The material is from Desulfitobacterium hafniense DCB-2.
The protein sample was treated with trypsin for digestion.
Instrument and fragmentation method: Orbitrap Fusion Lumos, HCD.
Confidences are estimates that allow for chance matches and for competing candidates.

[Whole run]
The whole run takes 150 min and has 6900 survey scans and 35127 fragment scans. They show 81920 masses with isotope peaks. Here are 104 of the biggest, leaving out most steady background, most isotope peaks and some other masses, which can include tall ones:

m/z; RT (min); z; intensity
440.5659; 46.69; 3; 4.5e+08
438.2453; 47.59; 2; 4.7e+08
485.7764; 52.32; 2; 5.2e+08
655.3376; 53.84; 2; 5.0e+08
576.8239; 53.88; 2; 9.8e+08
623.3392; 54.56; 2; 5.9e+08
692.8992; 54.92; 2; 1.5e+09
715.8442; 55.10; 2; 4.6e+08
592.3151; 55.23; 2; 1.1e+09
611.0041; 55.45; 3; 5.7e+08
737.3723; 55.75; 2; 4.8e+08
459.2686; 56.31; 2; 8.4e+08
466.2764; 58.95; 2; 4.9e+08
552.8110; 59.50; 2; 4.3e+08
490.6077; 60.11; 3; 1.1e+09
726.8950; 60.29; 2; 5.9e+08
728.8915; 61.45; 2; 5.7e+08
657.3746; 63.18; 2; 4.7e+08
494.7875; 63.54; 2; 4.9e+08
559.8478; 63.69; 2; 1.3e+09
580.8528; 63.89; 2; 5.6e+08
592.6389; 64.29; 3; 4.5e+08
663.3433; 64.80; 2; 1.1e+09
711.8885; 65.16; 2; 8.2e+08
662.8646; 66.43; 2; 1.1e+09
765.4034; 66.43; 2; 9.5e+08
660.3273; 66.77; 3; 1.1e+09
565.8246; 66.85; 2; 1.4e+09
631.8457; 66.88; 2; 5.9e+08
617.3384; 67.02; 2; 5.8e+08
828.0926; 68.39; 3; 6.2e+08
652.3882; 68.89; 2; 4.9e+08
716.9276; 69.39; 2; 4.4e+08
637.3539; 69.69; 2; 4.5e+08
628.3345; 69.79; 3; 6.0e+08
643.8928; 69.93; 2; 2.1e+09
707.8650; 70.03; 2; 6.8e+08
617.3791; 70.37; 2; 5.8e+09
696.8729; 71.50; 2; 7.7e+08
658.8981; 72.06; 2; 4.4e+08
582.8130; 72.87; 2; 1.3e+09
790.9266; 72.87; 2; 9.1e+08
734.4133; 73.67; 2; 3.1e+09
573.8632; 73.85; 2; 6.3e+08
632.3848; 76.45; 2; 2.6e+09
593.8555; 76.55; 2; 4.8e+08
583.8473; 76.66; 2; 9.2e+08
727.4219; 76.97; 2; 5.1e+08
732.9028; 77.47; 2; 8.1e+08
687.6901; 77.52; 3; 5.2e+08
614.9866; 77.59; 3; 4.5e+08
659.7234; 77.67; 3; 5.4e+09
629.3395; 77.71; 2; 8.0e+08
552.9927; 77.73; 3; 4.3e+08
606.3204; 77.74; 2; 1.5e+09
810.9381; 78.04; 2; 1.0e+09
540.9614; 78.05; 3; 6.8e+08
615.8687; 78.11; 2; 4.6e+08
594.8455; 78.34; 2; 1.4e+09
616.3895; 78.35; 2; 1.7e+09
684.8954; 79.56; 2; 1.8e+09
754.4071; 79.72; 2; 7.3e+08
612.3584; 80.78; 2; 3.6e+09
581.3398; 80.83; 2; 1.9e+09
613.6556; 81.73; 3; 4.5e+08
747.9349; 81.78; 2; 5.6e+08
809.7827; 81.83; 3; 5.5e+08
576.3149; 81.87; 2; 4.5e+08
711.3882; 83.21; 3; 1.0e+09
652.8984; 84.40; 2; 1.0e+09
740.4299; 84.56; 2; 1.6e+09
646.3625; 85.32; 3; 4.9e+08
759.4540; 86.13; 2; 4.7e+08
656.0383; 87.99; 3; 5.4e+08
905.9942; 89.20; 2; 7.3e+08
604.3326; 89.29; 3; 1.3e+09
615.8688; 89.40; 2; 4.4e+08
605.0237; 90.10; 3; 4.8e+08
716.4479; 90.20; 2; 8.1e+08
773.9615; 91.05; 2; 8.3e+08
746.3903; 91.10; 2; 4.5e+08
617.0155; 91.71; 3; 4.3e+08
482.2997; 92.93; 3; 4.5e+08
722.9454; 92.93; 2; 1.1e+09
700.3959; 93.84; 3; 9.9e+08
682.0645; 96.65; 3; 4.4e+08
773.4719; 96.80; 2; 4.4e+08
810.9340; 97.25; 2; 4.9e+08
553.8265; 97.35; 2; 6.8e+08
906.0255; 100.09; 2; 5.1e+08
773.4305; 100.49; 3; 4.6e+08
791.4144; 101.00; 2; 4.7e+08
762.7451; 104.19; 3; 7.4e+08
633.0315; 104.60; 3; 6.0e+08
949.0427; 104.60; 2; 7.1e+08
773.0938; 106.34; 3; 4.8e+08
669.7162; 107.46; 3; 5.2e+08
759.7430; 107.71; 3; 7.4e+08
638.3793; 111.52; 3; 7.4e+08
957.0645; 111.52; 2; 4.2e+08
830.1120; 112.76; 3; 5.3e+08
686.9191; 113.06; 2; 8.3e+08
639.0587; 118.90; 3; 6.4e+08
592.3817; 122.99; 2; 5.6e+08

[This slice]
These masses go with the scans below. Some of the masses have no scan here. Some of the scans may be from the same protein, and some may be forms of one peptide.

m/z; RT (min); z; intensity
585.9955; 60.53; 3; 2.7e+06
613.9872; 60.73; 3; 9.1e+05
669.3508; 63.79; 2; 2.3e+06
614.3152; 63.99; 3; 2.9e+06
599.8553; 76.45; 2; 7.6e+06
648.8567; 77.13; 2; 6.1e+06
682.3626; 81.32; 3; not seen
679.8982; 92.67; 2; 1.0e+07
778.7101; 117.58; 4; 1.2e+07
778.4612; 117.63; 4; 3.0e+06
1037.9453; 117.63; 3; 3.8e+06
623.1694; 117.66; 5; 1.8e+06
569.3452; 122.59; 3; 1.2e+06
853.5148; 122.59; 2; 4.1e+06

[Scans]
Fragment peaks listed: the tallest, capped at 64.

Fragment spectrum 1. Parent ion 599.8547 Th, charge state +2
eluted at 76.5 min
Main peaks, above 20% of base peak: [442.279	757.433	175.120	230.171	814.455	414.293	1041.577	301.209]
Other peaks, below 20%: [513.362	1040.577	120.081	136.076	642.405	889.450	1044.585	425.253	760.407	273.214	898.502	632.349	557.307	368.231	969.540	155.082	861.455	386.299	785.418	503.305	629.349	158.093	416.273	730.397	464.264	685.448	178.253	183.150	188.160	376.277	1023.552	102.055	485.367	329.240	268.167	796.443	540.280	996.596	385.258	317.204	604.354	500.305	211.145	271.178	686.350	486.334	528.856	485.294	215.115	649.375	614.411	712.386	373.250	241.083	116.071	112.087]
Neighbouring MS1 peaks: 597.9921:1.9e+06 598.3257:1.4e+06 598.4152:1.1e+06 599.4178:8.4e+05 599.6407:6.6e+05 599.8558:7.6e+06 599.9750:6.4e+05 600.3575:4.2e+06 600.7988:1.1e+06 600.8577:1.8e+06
Explained peaks:
* 175.120 = y1 +R
* 385.258 = y3 +PL
* 442.279 = y4 +G
* 557.307 = y5 +D
* 686.350 = y6 +E
* 785.418 = y7 +V
* 898.502 = y8 +L
* 301.209 = b1 +[TMT6plex]-A
* 414.293 = b2 +L
* 513.362 = b3 +V
* 642.405 = b4 +E
* 757.433 = b5 +D
* 814.455 = b6 +G
* 158.093 = y1-17
* 271.178 = y2-17
* 368.231 = y3-17
* 425.253 = y4-17
* 540.280 = y5-17
* 796.443 = b6-18
* 273.214 = a1
* 386.299 = a2
* 485.367 = a3
* 614.411 = a4
* 155.082 = internal GP
* 183.150 = internal PL-28
* 211.145 = internal PL
* 268.167 = internal GPL
* 102.055 = E immonium
* 112.087 = R-17 immonium
* 230.171 = cleaved tag
Rank 1: [TMT6plex]-ALVEDGPLR
Estimated confidence: 0.99
Alternative assignments: none
Source protein: L-aspartate oxidase (Dhaf_0157, B8FZE2)

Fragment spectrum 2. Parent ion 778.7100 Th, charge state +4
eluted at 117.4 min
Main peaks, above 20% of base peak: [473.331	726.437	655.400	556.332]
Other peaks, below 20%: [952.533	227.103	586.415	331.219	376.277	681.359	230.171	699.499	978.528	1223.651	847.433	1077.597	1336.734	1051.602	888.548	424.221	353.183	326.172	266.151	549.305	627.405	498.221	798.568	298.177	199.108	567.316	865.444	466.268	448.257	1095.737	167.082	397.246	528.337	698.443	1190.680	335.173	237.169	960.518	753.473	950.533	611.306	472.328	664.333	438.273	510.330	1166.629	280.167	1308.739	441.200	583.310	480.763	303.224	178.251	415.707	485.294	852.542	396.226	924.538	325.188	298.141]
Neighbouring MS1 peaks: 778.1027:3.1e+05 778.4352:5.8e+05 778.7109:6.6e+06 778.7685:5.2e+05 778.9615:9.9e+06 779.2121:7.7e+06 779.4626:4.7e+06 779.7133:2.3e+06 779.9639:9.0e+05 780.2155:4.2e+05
Explained peaks:
* 376.277 = y1 +K[TMT6plex]
* 473.331 = y2 +P
* 237.169 = y2^2
* 586.415 = y3 +I
* 699.499 = y4 +I
* 798.568 = y5 +V
* 1095.737 = y8 +PSL
* 888.548 = y15^2
* 331.219 = b1 +[TMT6plex]-T
* 485.294 = b3 +PG
* 556.332 = b4 +A
* 655.400 = b5 +V
* 726.437 = b6 +A
* 952.533 = b8 +PE
* 1051.602 = b9 +V
* 1166.629 = b10 +N[Deamidated]
* 1223.651 = b11 +G
* 1336.734 = b12 +L
* 303.224 = a1
* 528.337 = a4
* 627.405 = a5
* 698.443 = a6
* 924.538 = a8
* 1308.739 = a12
* 199.108 = internal PE-28
* 227.103 = internal PE
* 266.151 = internal PPA
* 280.167 = internal PSL-18
* 298.141 = internal APE
* 298.177 = internal PSL
* 325.188 = internal PGAV
* 326.172 = internal PEV
* 353.183 = internal PPAS
* 396.226 = internal PGAVA
* 397.246 = internal PSLV
* 441.200 = internal PEVN[Deamidated]
* 466.268 = internal PPASI
* 498.221 = internal PEVN[Deamidated]G
* 510.330 = internal PSLVI
* 567.316 = internal PPASIT
* 611.306 = internal PEVN[Deamidated]GL
* 230.171 = cleaved tag
Rank 1: [TMT6plex]-TPGAVAPEVN[Deamidated]GLPPASITNPSLVIIPK[TMT6plex]
Estimated confidence: 0.99
Alternative assignments: none
Source protein: 4Fe-4S ferredoxin iron-sulfur binding domain protein (Dhaf_3360, B8G2M8)

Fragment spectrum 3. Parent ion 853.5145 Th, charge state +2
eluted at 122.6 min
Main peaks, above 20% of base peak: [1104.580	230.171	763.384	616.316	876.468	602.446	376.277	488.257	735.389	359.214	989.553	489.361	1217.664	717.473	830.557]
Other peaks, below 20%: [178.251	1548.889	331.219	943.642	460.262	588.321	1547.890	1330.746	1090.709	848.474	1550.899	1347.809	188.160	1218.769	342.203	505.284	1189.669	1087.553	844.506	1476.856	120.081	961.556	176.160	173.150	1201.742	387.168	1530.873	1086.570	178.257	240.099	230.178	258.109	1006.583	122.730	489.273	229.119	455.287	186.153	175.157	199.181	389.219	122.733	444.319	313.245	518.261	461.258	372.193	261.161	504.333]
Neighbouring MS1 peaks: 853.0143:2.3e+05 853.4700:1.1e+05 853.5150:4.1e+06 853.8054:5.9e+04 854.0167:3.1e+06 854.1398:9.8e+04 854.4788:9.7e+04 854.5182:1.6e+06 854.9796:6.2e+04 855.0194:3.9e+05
Explained peaks:
* 376.277 = y1 +K[TMT6plex]
* 489.361 = y2 +L
* 602.446 = y3 +L
* 717.473 = y4 +D
* 830.557 = y5 +L
* 943.642 = y6 +L
* 1090.709 = y7 +F
* 1218.769 = y8 +Q
* 1347.809 = y9 +E
* 359.214 = b1 +[TMT6plex]-E
* 488.257 = b2 +E
* 616.316 = b3 +Q
* 763.384 = b4 +F
* 876.468 = b5 +L
* 989.553 = b6 +L
* 1104.580 = b7 +D
* 1217.664 = b8 +L
* 1330.746 = b9 +L
* 1201.742 = y8-17
* 1086.570 = b7-18
* 1087.553 = b7-17
* 331.219 = a1
* 460.262 = a2
* 588.321 = a3
* 735.389 = a4
* 848.474 = a5
* 961.556 = a6
* 1189.669 = a8
* 844.506 = precursor-18^2
* 229.119 = internal LD
* 240.099 = internal EQ-18
* 258.109 = internal EQ
* 261.161 = internal FL
* 342.203 = internal LLD
* 389.219 = internal QFL
* 455.287 = internal LLDL
* 489.273 = internal FLLD
* 518.261 = internal EQFL
* 120.081 = F immonium
* 230.171 = cleaved tag
Rank 1: [TMT6plex]-EEQFLLDLLK[TMT6plex]
Estimated confidence: 0.99
Alternative assignments: none
Source protein: L-aspartate oxidase (Dhaf_0157, B8FZE2)

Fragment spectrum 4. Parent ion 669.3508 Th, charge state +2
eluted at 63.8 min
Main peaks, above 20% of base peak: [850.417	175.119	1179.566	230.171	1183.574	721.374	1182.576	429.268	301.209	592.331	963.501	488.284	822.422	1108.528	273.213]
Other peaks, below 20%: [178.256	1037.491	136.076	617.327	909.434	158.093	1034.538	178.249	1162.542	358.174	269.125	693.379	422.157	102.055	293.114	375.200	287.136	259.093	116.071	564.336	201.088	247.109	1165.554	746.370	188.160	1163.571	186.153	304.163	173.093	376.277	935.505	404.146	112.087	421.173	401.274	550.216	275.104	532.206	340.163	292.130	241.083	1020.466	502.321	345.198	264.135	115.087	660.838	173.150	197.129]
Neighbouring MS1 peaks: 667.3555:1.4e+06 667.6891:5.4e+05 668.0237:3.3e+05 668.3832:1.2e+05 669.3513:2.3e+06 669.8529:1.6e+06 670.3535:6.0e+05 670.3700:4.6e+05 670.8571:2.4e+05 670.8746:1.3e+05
Explained peaks: none made
Rank 1: no peptide assigned

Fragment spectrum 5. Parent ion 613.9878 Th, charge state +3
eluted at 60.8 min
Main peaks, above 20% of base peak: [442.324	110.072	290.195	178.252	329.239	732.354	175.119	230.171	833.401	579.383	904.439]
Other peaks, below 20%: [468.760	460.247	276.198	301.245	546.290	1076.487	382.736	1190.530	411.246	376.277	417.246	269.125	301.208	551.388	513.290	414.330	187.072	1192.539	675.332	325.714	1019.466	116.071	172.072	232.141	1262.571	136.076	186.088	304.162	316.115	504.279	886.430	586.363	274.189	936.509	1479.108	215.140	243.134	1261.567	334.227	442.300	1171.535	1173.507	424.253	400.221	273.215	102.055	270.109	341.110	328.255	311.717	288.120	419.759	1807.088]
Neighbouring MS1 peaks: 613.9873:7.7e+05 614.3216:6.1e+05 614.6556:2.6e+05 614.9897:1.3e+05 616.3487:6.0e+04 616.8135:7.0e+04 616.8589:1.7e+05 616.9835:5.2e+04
Explained peaks:
* 175.119 = y1 +R
* 304.162 = y2 +E
* 417.246 = y3 +I
* 546.290 = y4 +E
* 675.332 = y5 +E
* 732.354 = y6 +G
* 833.401 = y7 +T
* 904.439 = y8 +A
* 1019.466 = y9 +D
* 1076.487 = y10 +G
* 1190.530 = y11 +N
* 1261.567 = y12 +A
* 329.239 = b1 +[TMT6plex]-V
* 442.324 = b2 +L
* 579.383 = b3 +H
* 290.195 = b3^2
* 325.714 = b4^2 +A
* 382.736 = b5^2 +N
* 411.246 = b6^2 +G
* 936.509 = b7 +D
* 468.760 = b7^2
* 504.279 = b8^2 +A
* 400.221 = y3-17
* 886.430 = y8-18
* 1173.507 = y11-17
* 460.247 = b7-17^2
* 301.245 = a1
* 414.330 = a2
* 551.388 = a3
* 172.072 = internal NG
* 186.088 = internal AN
* 187.072 = internal DA
* 215.140 = internal EI-28
* 243.134 = internal EI
* 270.109 = internal DAT-18
* 288.120 = internal DAT
* 316.115 = internal GEE
* 102.055 = E immonium
* 110.072 = H immonium
* 230.171 = cleaved tag
* 1262.571 = y12 iso1
Rank 1: [TMT6plex]-VLHANGDATGEEIER
Estimated confidence: 0.99
Alternative assignments: none
Source protein: L-aspartate oxidase (Dhaf_0157, B8FZE2)

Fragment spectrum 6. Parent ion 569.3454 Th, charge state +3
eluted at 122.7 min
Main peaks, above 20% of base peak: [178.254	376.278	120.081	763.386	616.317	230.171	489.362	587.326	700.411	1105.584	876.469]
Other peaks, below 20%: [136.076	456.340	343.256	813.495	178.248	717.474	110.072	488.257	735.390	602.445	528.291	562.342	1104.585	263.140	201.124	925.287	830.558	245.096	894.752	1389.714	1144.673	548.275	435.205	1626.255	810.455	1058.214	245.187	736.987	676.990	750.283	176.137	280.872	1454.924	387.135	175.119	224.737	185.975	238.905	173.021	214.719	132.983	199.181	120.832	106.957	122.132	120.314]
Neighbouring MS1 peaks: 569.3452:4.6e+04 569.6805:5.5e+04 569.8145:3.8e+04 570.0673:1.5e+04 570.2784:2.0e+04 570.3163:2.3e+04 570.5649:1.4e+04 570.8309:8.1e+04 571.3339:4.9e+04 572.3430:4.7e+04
The same neutral mass as scan 3, at another charge and at about the same time. Shared peaks include that scan's b4, b5, b7, y1, y2, y3, y4 and y5.
Explained peaks:
* 376.278 = y1 +K[TMT6plex]
* 489.362 = y2 +L
* 245.187 = y2^2
* 602.445 = y3 +L
* 717.474 = y4 +D
* 830.558 = y5 +L
* 488.257 = b2 +[TMT6plex]-EE
* 616.317 = b3 +Q
* 763.386 = b4 +F
* 876.469 = b5 +L
* 1104.585 = b7 +LD
* 735.390 = a4
* 120.081 = F immonium
* 230.171 = cleaved tag
Rank 1: [TMT6plex]-EEQFLLDLLK[TMT6plex]
Estimated confidence: 0.99
Alternative assignments: none
Source protein: L-aspartate oxidase (Dhaf_0157, B8FZE2)

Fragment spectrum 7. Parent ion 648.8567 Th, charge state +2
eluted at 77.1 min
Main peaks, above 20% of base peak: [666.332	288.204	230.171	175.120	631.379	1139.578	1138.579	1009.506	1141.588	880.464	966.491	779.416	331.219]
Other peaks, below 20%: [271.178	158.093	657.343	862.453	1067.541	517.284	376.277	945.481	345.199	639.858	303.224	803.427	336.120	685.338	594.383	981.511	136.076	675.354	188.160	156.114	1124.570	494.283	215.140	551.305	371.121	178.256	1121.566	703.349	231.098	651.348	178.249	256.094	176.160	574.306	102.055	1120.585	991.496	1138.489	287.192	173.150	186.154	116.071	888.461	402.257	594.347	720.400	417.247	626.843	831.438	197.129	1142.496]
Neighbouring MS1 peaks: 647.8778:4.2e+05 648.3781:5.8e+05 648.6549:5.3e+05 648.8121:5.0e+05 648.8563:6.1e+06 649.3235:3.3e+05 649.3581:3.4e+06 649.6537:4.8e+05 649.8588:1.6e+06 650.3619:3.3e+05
Explained peaks:
* 175.120 = y1 +R
* 288.204 = y2 +L
* 417.247 = y3 +E
* 631.379 = y5 +IT
* 803.427 = y7 +GD
* 966.491 = y8 +Y
* 331.219 = b1 +[TMT6plex]-T
* 494.283 = b2 +Y
* 551.305 = b3 +G
* 666.332 = b4 +D
* 779.416 = b5 +I
* 880.464 = b6 +T
* 1009.506 = b7 +E
* 158.093 = y1-17
* 271.178 = y2-17
* 862.453 = b6-18
* 991.496 = b7-18
* 303.224 = a1
* 981.511 = a7
* 197.129 = internal IT-18
* 215.140 = internal IT
* 231.098 = internal TE
* 336.120 = internal YGD
* 102.055 = E immonium
* 136.076 = Y immonium
* 230.171 = cleaved tag
Rank 1: [TMT6plex]-TYGDITELR
Estimated confidence: 0.99
Alternative assignments: none
Source protein: 4Fe-4S ferredoxin iron-sulfur binding domain protein (Dhaf_3360, B8G2M8)

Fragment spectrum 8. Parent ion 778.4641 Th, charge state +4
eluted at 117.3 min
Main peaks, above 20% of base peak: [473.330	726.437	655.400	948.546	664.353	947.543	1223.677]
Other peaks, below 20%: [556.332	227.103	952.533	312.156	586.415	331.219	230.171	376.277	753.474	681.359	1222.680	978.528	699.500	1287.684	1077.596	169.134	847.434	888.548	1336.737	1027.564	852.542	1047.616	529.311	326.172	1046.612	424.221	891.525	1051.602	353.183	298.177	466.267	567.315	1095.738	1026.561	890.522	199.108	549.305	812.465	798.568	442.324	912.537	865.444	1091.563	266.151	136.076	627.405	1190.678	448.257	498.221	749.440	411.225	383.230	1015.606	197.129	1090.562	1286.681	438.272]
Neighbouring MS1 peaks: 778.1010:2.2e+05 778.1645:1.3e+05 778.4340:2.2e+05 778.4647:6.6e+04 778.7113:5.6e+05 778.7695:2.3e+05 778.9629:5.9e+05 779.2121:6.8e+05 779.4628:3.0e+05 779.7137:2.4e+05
Compared with scan 2, the neutral mass is about 0.98 Da lighter. Shared peaks include scan 2's b9, y1, y2, y3, y4, y5, y8 and y15^2.
Explained peaks:
* 376.277 = y1 +K[TMT6plex]
* 473.330 = y2 +P
* 586.415 = y3 +I
* 699.500 = y4 +I
* 798.568 = y5 +V
* 1095.738 = y8 +PSL
* 888.548 = y15^2
* 331.219 = b1 +[TMT6plex]-T
* 556.332 = b4 +PGA
* 655.400 = b5 +V
* 726.437 = b6 +A
* 952.533 = b8 +PE
* 1051.602 = b9 +V
* 627.405 = a5
* 199.108 = internal PE-28
* 227.103 = internal PE
* 266.151 = internal PPA
* 298.177 = internal PSL
* 326.172 = internal PEV
* 353.183 = internal PPAS
* 466.267 = internal PPASI
* 567.315 = internal PPASIT
* 230.171 = cleaved tag
Rank 1: [TMT6plex]-TPGAVAPEVNGLPPASITNPSLVIIPK[TMT6plex]
Estimated confidence: 0.99
Alternative assignments: none
Source protein: 4Fe-4S ferredoxin iron-sulfur binding domain protein (Dhaf_3360, B8G2M8)
Likely co-fragmented peptide: [TMT6plex]-TFGEIIGVPVDVVM[Oxidation]TPSGLR (3+, m/z 778.10): y5 529.311, b4 664.353, b6 890.522, b7 947.543, b8 1046.612, y10 1090.562, y12 1286.681

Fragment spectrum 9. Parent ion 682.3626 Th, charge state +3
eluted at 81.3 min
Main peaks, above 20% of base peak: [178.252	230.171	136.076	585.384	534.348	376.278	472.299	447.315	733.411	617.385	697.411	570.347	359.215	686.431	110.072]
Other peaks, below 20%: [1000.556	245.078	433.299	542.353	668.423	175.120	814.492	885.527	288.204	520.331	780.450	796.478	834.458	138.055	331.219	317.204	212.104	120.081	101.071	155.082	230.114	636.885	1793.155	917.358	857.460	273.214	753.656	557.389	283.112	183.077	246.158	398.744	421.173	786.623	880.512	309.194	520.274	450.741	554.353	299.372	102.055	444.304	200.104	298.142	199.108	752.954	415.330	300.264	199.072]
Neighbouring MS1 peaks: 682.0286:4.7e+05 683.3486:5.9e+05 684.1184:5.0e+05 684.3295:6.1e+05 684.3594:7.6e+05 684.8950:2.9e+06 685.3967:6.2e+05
Explained peaks:
* 376.278 = y1 +K[TMT6plex]
* 447.315 = y2 +A
* 534.348 = y3 +S
* 697.411 = y4 +Y
* 359.215 = b1 +[TMT6plex]-E
* 472.299 = b2 +L
* 585.384 = b3 +I
* 686.431 = b4 +T
* 814.492 = b5 +Q
* 885.527 = b6 +A
* 1000.556 = b7 +D
* 780.450 = y5-64
* 668.423 = b4-18
* 796.478 = b5-18
* 331.219 = a1
* 444.304 = a2
* 557.389 = a3
* 200.104 = internal QA
* 212.104 = internal TQ-18
* 230.114 = internal TQ
* 245.078 = internal DE
* 101.071 = Q immonium
* 102.055 = E immonium
* 136.076 = Y immonium
* 230.171 = cleaved tag
Rank 1: [TMT6plex]-ELITQADEAM[Oxidation]YSAK[TMT6plex] isolated at M+1
Estimated confidence: 0.99
Alternative assignments: none
Source protein: Diguanylate cyclase (Dhaf_1716, B8FPU8)

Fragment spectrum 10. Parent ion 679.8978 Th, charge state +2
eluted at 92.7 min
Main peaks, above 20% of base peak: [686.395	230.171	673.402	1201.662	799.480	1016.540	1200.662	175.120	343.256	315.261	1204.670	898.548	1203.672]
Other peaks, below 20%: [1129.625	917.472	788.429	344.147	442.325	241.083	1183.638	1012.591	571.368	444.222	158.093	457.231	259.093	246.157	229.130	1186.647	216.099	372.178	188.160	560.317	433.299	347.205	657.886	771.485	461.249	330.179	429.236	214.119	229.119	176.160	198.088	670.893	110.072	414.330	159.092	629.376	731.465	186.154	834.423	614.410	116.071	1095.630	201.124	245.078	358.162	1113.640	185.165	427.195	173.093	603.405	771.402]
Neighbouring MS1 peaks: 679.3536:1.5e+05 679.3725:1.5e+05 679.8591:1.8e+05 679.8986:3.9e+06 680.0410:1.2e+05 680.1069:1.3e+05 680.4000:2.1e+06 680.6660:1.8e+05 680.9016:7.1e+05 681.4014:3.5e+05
Explained peaks:
* 175.120 = y1 +R
* 246.157 = y2 +A
* 347.205 = y3 +T
* 461.249 = y4 +N
* 560.317 = y5 +V
* 673.402 = y6 +I
* 788.429 = y7 +D
* 917.472 = y8 +E
* 1016.540 = y9 +V
* 343.256 = b1 +[TMT6plex]-I
* 442.325 = b2 +V
* 571.368 = b3 +E
* 686.395 = b4 +D
* 799.480 = b5 +I
* 898.548 = b6 +V
* 1012.591 = b7 +N
* 1113.640 = b8 +T
* 158.093 = y1-17
* 229.130 = y2-17
* 330.179 = y3-17
* 444.222 = y4-17
* 771.402 = y7-17
* 1095.630 = b8-18
* 315.261 = a1
* 414.330 = a2
* 771.485 = a5
* 670.893 = precursor-18^2
* 173.093 = internal TA
* 198.088 = internal NT-18
* 201.124 = internal VE-28
* 214.119 = internal VN
* 216.099 = internal NT
* 229.119 = internal VE
* 245.078 = internal ED
* 344.147 = internal VED
* 358.162 = internal EDI
* 457.231 = internal VEDI
* 230.171 = cleaved tag
Rank 1: [TMT6plex]-IVEDIVNTAR
Estimated confidence: 0.99
Alternative assignments: none
Source protein: L-aspartate oxidase (Dhaf_0157, B8FZE2)

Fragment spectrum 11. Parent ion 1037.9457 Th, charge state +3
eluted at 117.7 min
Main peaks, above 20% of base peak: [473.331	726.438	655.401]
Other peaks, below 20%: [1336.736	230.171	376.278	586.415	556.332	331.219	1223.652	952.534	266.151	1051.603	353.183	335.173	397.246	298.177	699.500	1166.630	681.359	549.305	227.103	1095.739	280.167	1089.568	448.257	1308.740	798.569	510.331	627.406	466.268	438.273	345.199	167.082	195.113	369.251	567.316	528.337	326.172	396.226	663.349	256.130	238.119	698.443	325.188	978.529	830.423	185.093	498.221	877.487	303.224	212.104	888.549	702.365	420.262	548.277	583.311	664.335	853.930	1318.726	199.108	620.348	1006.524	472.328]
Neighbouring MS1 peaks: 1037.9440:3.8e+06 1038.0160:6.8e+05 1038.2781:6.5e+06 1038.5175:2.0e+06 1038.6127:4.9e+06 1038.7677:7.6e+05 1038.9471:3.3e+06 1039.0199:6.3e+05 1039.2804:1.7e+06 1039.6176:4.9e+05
Same neutral mass as scan 2, in a different charge state and at about the same time. Shared peaks include that scan's b12, y1, y2, y3, y4, y5, y8 and y15^2.
Explained peaks:
* 376.278 = y1 +K[TMT6plex]
* 473.331 = y2 +P
* 586.415 = y3 +I
* 699.500 = y4 +I
* 798.569 = y5 +V
* 1095.739 = y8 +PSL
* 888.549 = y15^2
* 331.219 = b1 +[TMT6plex]-T
* 556.332 = b4 +PGA
* 655.401 = b5 +V
* 726.438 = b6 +A
* 952.534 = b8 +PE
* 1051.603 = b9 +V
* 1166.630 = b10 +N[Deamidated]
* 1223.652 = b11 +G
* 1336.736 = b12 +L
* 1318.726 = b12-18
* 303.224 = a1
* 528.337 = a4
* 627.406 = a5
* 698.443 = a6
* 1308.740 = a12
* 167.082 = internal PS-18
* 185.093 = internal PS
* 195.113 = internal PP
* 199.108 = internal PE-28
* 212.104 = internal NP
* 227.103 = internal PE
* 238.119 = internal PAS-18
* 256.130 = internal PAS
* 266.151 = internal PPA
* 280.167 = internal PSL-18
* 298.177 = internal PSL
* 325.188 = internal PGAV
* 326.172 = internal PEV
* 353.183 = internal PPAS
* 396.226 = internal PGAVA
* 397.246 = internal PSLV
* 466.268 = internal PPASI
* 498.221 = internal PEVN[Deamidated]G
* 510.331 = internal PSLVI
* 567.316 = internal PPASIT
* 230.171 = cleaved tag
Rank 1: [TMT6plex]-TPGAVAPEVN[Deamidated]GLPPASITNPSLVIIPK[TMT6plex]
Estimated confidence: 0.99
Alternative assignments: none
Source protein: 4Fe-4S ferredoxin iron-sulfur binding domain protein (Dhaf_3360, B8G2M8)

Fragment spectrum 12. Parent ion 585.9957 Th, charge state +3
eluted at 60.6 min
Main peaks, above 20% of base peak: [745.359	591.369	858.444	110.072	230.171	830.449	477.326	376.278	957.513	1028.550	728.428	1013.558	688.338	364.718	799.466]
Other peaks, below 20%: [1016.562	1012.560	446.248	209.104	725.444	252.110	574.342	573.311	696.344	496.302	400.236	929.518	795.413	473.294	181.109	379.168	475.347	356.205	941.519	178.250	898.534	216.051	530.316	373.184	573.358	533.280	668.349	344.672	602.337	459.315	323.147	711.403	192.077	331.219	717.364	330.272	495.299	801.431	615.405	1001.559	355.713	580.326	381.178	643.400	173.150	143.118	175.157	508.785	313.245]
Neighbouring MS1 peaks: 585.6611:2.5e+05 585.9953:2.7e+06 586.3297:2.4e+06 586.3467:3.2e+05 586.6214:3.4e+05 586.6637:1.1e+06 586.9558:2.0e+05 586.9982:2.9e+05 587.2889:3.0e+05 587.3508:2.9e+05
Explained peaks:
* 376.278 = y1 +K[TMT6plex]
* 477.326 = y2 +T
* 591.369 = y3 +N
* 728.428 = y4 +H
* 364.718 = y4^2
* 799.466 = y5 +A
* 400.236 = y5^2
* 898.534 = y6 +V
* 573.311 = b2 +[TMT6plex]-DK[Succinyl]
* 688.338 = b3 +D
* 344.672 = b3^2
* 745.359 = b4 +G
* 373.184 = b4^2
* 858.444 = b5 +I
* 957.513 = b6 +V
* 1028.550 = b7 +A
* 459.315 = y2-18
* 573.358 = y3-18
* 574.342 = y3-17
* 711.403 = y4-17
* 355.713 = y4-18^2
* 356.205 = y4-17^2
* 717.364 = a4
* 830.449 = a5
* 929.518 = a6
* 580.326 = precursor-17^3
* 181.109 = internal AH-28
* 209.104 = internal AH
* 252.110 = internal HN
* 323.147 = internal AHN
* 110.072 = H immonium
* 230.171 = cleaved tag
Rank 1: [TMT6plex]-DK[Succinyl]DGIVAHNTK[TMT6plex]
Estimated confidence: 0.90
Alternative assignments: none
Source protein: 4Fe-4S ferredoxin iron-sulfur binding domain protein (Dhaf_3360, B8G2M8)

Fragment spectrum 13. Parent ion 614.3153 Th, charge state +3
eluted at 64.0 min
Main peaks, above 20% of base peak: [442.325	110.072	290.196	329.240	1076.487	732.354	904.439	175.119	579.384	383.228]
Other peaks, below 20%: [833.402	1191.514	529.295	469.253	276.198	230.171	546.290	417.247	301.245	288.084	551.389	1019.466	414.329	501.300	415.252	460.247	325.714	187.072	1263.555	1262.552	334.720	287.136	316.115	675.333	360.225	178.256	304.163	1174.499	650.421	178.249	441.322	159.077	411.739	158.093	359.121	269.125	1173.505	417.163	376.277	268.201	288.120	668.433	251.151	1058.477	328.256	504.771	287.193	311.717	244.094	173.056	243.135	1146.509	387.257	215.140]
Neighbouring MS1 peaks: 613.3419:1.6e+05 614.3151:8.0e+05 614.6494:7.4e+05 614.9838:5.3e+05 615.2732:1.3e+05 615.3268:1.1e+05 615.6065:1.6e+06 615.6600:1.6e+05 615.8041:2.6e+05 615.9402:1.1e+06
Relative to scan 5, this peptide measures about 0.98 Da heavier. Recurring here: that scan's y3, y4, y5, y6, y7, y8, y9 and y10. Moved by the same mass, divided by the ion's charge: scan 5's b5^2 to 383.228, b6^2 to 411.739, b7^2 to 469.253, b8^2 to 504.771, y11 to 1191.514.
Explained peaks:
* 175.119 = y1 +R
* 304.163 = y2 +E
* 417.247 = y3 +I
* 546.290 = y4 +E
* 675.333 = y5 +E
* 732.354 = y6 +G
* 833.402 = y7 +T
* 904.439 = y8 +A
* 1019.466 = y9 +D
* 1076.487 = y10 +G
* 1191.514 = y11 +N[Deamidated]
* 1262.552 = y12 +A
* 329.240 = b1 +[TMT6plex]-V
* 442.325 = b2 +L
* 579.384 = b3 +H
* 290.196 = b3^2
* 650.421 = b4 +A
* 325.714 = b4^2
* 383.228 = b5^2 +N[Deamidated]
* 411.739 = b6^2 +G
* 469.253 = b7^2 +D
* 504.771 = b8^2 +A
* 158.093 = y1-17
* 287.136 = y2-17
* 1058.477 = y10-18
* 1173.505 = y11-18
* 1174.499 = y11-17
* 460.247 = b7-18^2
* 301.245 = a1
* 414.329 = a2
* 551.389 = a3
* 159.077 = internal TG
* 173.056 = internal N[Deamidated]G
* 187.072 = internal AN[Deamidated]
* 215.140 = internal EI-28
* 243.135 = internal EI
* 244.094 = internal AN[Deamidated]G
* 251.151 = internal LH
* 288.084 = internal N[Deamidated]GD
* 288.120 = internal DAT
* 316.115 = internal GEE
* 359.121 = internal AN[Deamidated]GD
* 417.163 = internal TGEE
* 110.072 = H immonium
* 230.171 = cleaved tag
* 1263.555 = y12 iso1
Rank 1: [TMT6plex]-VLHAN[Deamidated]GDATGEEIER
Estimated confidence: 0.99
Alternative assignments: none
Source protein: L-aspartate oxidase (Dhaf_0157, B8FZE2)

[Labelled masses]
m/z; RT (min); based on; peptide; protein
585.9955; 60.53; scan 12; [TMT6plex]-DK[Succinyl]DGIVAHNTK[TMT6plex]; 4Fe-4S ferredoxin iron-sulfur binding domain protein (B8G2M8)
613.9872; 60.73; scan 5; [TMT6plex]-VLHANGDATGEEIER; L-aspartate oxidase (B8FZE2)
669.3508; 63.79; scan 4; unlabelled; -
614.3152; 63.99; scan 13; [TMT6plex]-VLHAN[Deamidated]GDATGEEIER; L-aspartate oxidase (B8FZE2)
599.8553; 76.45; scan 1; [TMT6plex]-ALVEDGPLR; L-aspartate oxidase (B8FZE2)
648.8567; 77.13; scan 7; [TMT6plex]-TYGDITELR; 4Fe-4S ferredoxin iron-sulfur binding domain protein (B8G2M8)
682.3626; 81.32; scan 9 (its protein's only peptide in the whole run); [TMT6plex]-ELITQADEAM[Oxidation]YSAK[TMT6plex] isolated at M+1; Diguanylate cyclase (B8FPU8) (rests on one peptide)
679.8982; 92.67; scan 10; [TMT6plex]-IVEDIVNTAR; L-aspartate oxidase (B8FZE2)
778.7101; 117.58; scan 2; [TMT6plex]-TPGAVAPEVN[Deamidated]GLPPASITNPSLVIIPK[TMT6plex]; 4Fe-4S ferredoxin iron-sulfur binding domain protein (B8G2M8)
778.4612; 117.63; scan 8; [TMT6plex]-TPGAVAPEVNGLPPASITNPSLVIIPK[TMT6plex]; 4Fe-4S ferredoxin iron-sulfur binding domain protein (B8G2M8)
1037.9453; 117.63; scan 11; [TMT6plex]-TPGAVAPEVN[Deamidated]GLPPASITNPSLVIIPK[TMT6plex]; 4Fe-4S ferredoxin iron-sulfur binding domain protein (B8G2M8)
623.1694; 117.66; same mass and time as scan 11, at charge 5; [TMT6plex]-TPGAVAPEVN[Deamidated]GLPPASITNPSLVIIPK[TMT6plex]; 4Fe-4S ferredoxin iron-sulfur binding domain protein (B8G2M8)
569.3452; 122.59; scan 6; [TMT6plex]-EEQFLLDLLK[TMT6plex]; L-aspartate oxidase (B8FZE2)
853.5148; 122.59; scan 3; [TMT6plex]-EEQFLLDLLK[TMT6plex]; L-aspartate oxidase (B8FZE2)

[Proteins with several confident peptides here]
- Scans 1, 3, 5, 6, 10 and 13: 4 peptides of L-aspartate oxidase (Dhaf_0157, B8FZE2). These scans cover residues 94-102, 133-147, 163-172 and 397-406 of its 541 residues.
- Scans 2, 7, 8, 11 and 12: 3 peptides of 4Fe-4S ferredoxin iron-sulfur binding domain protein (Dhaf_3360, B8G2M8). These scans cover residues 122-132, 187-195 and 197-223 of its 224 residues.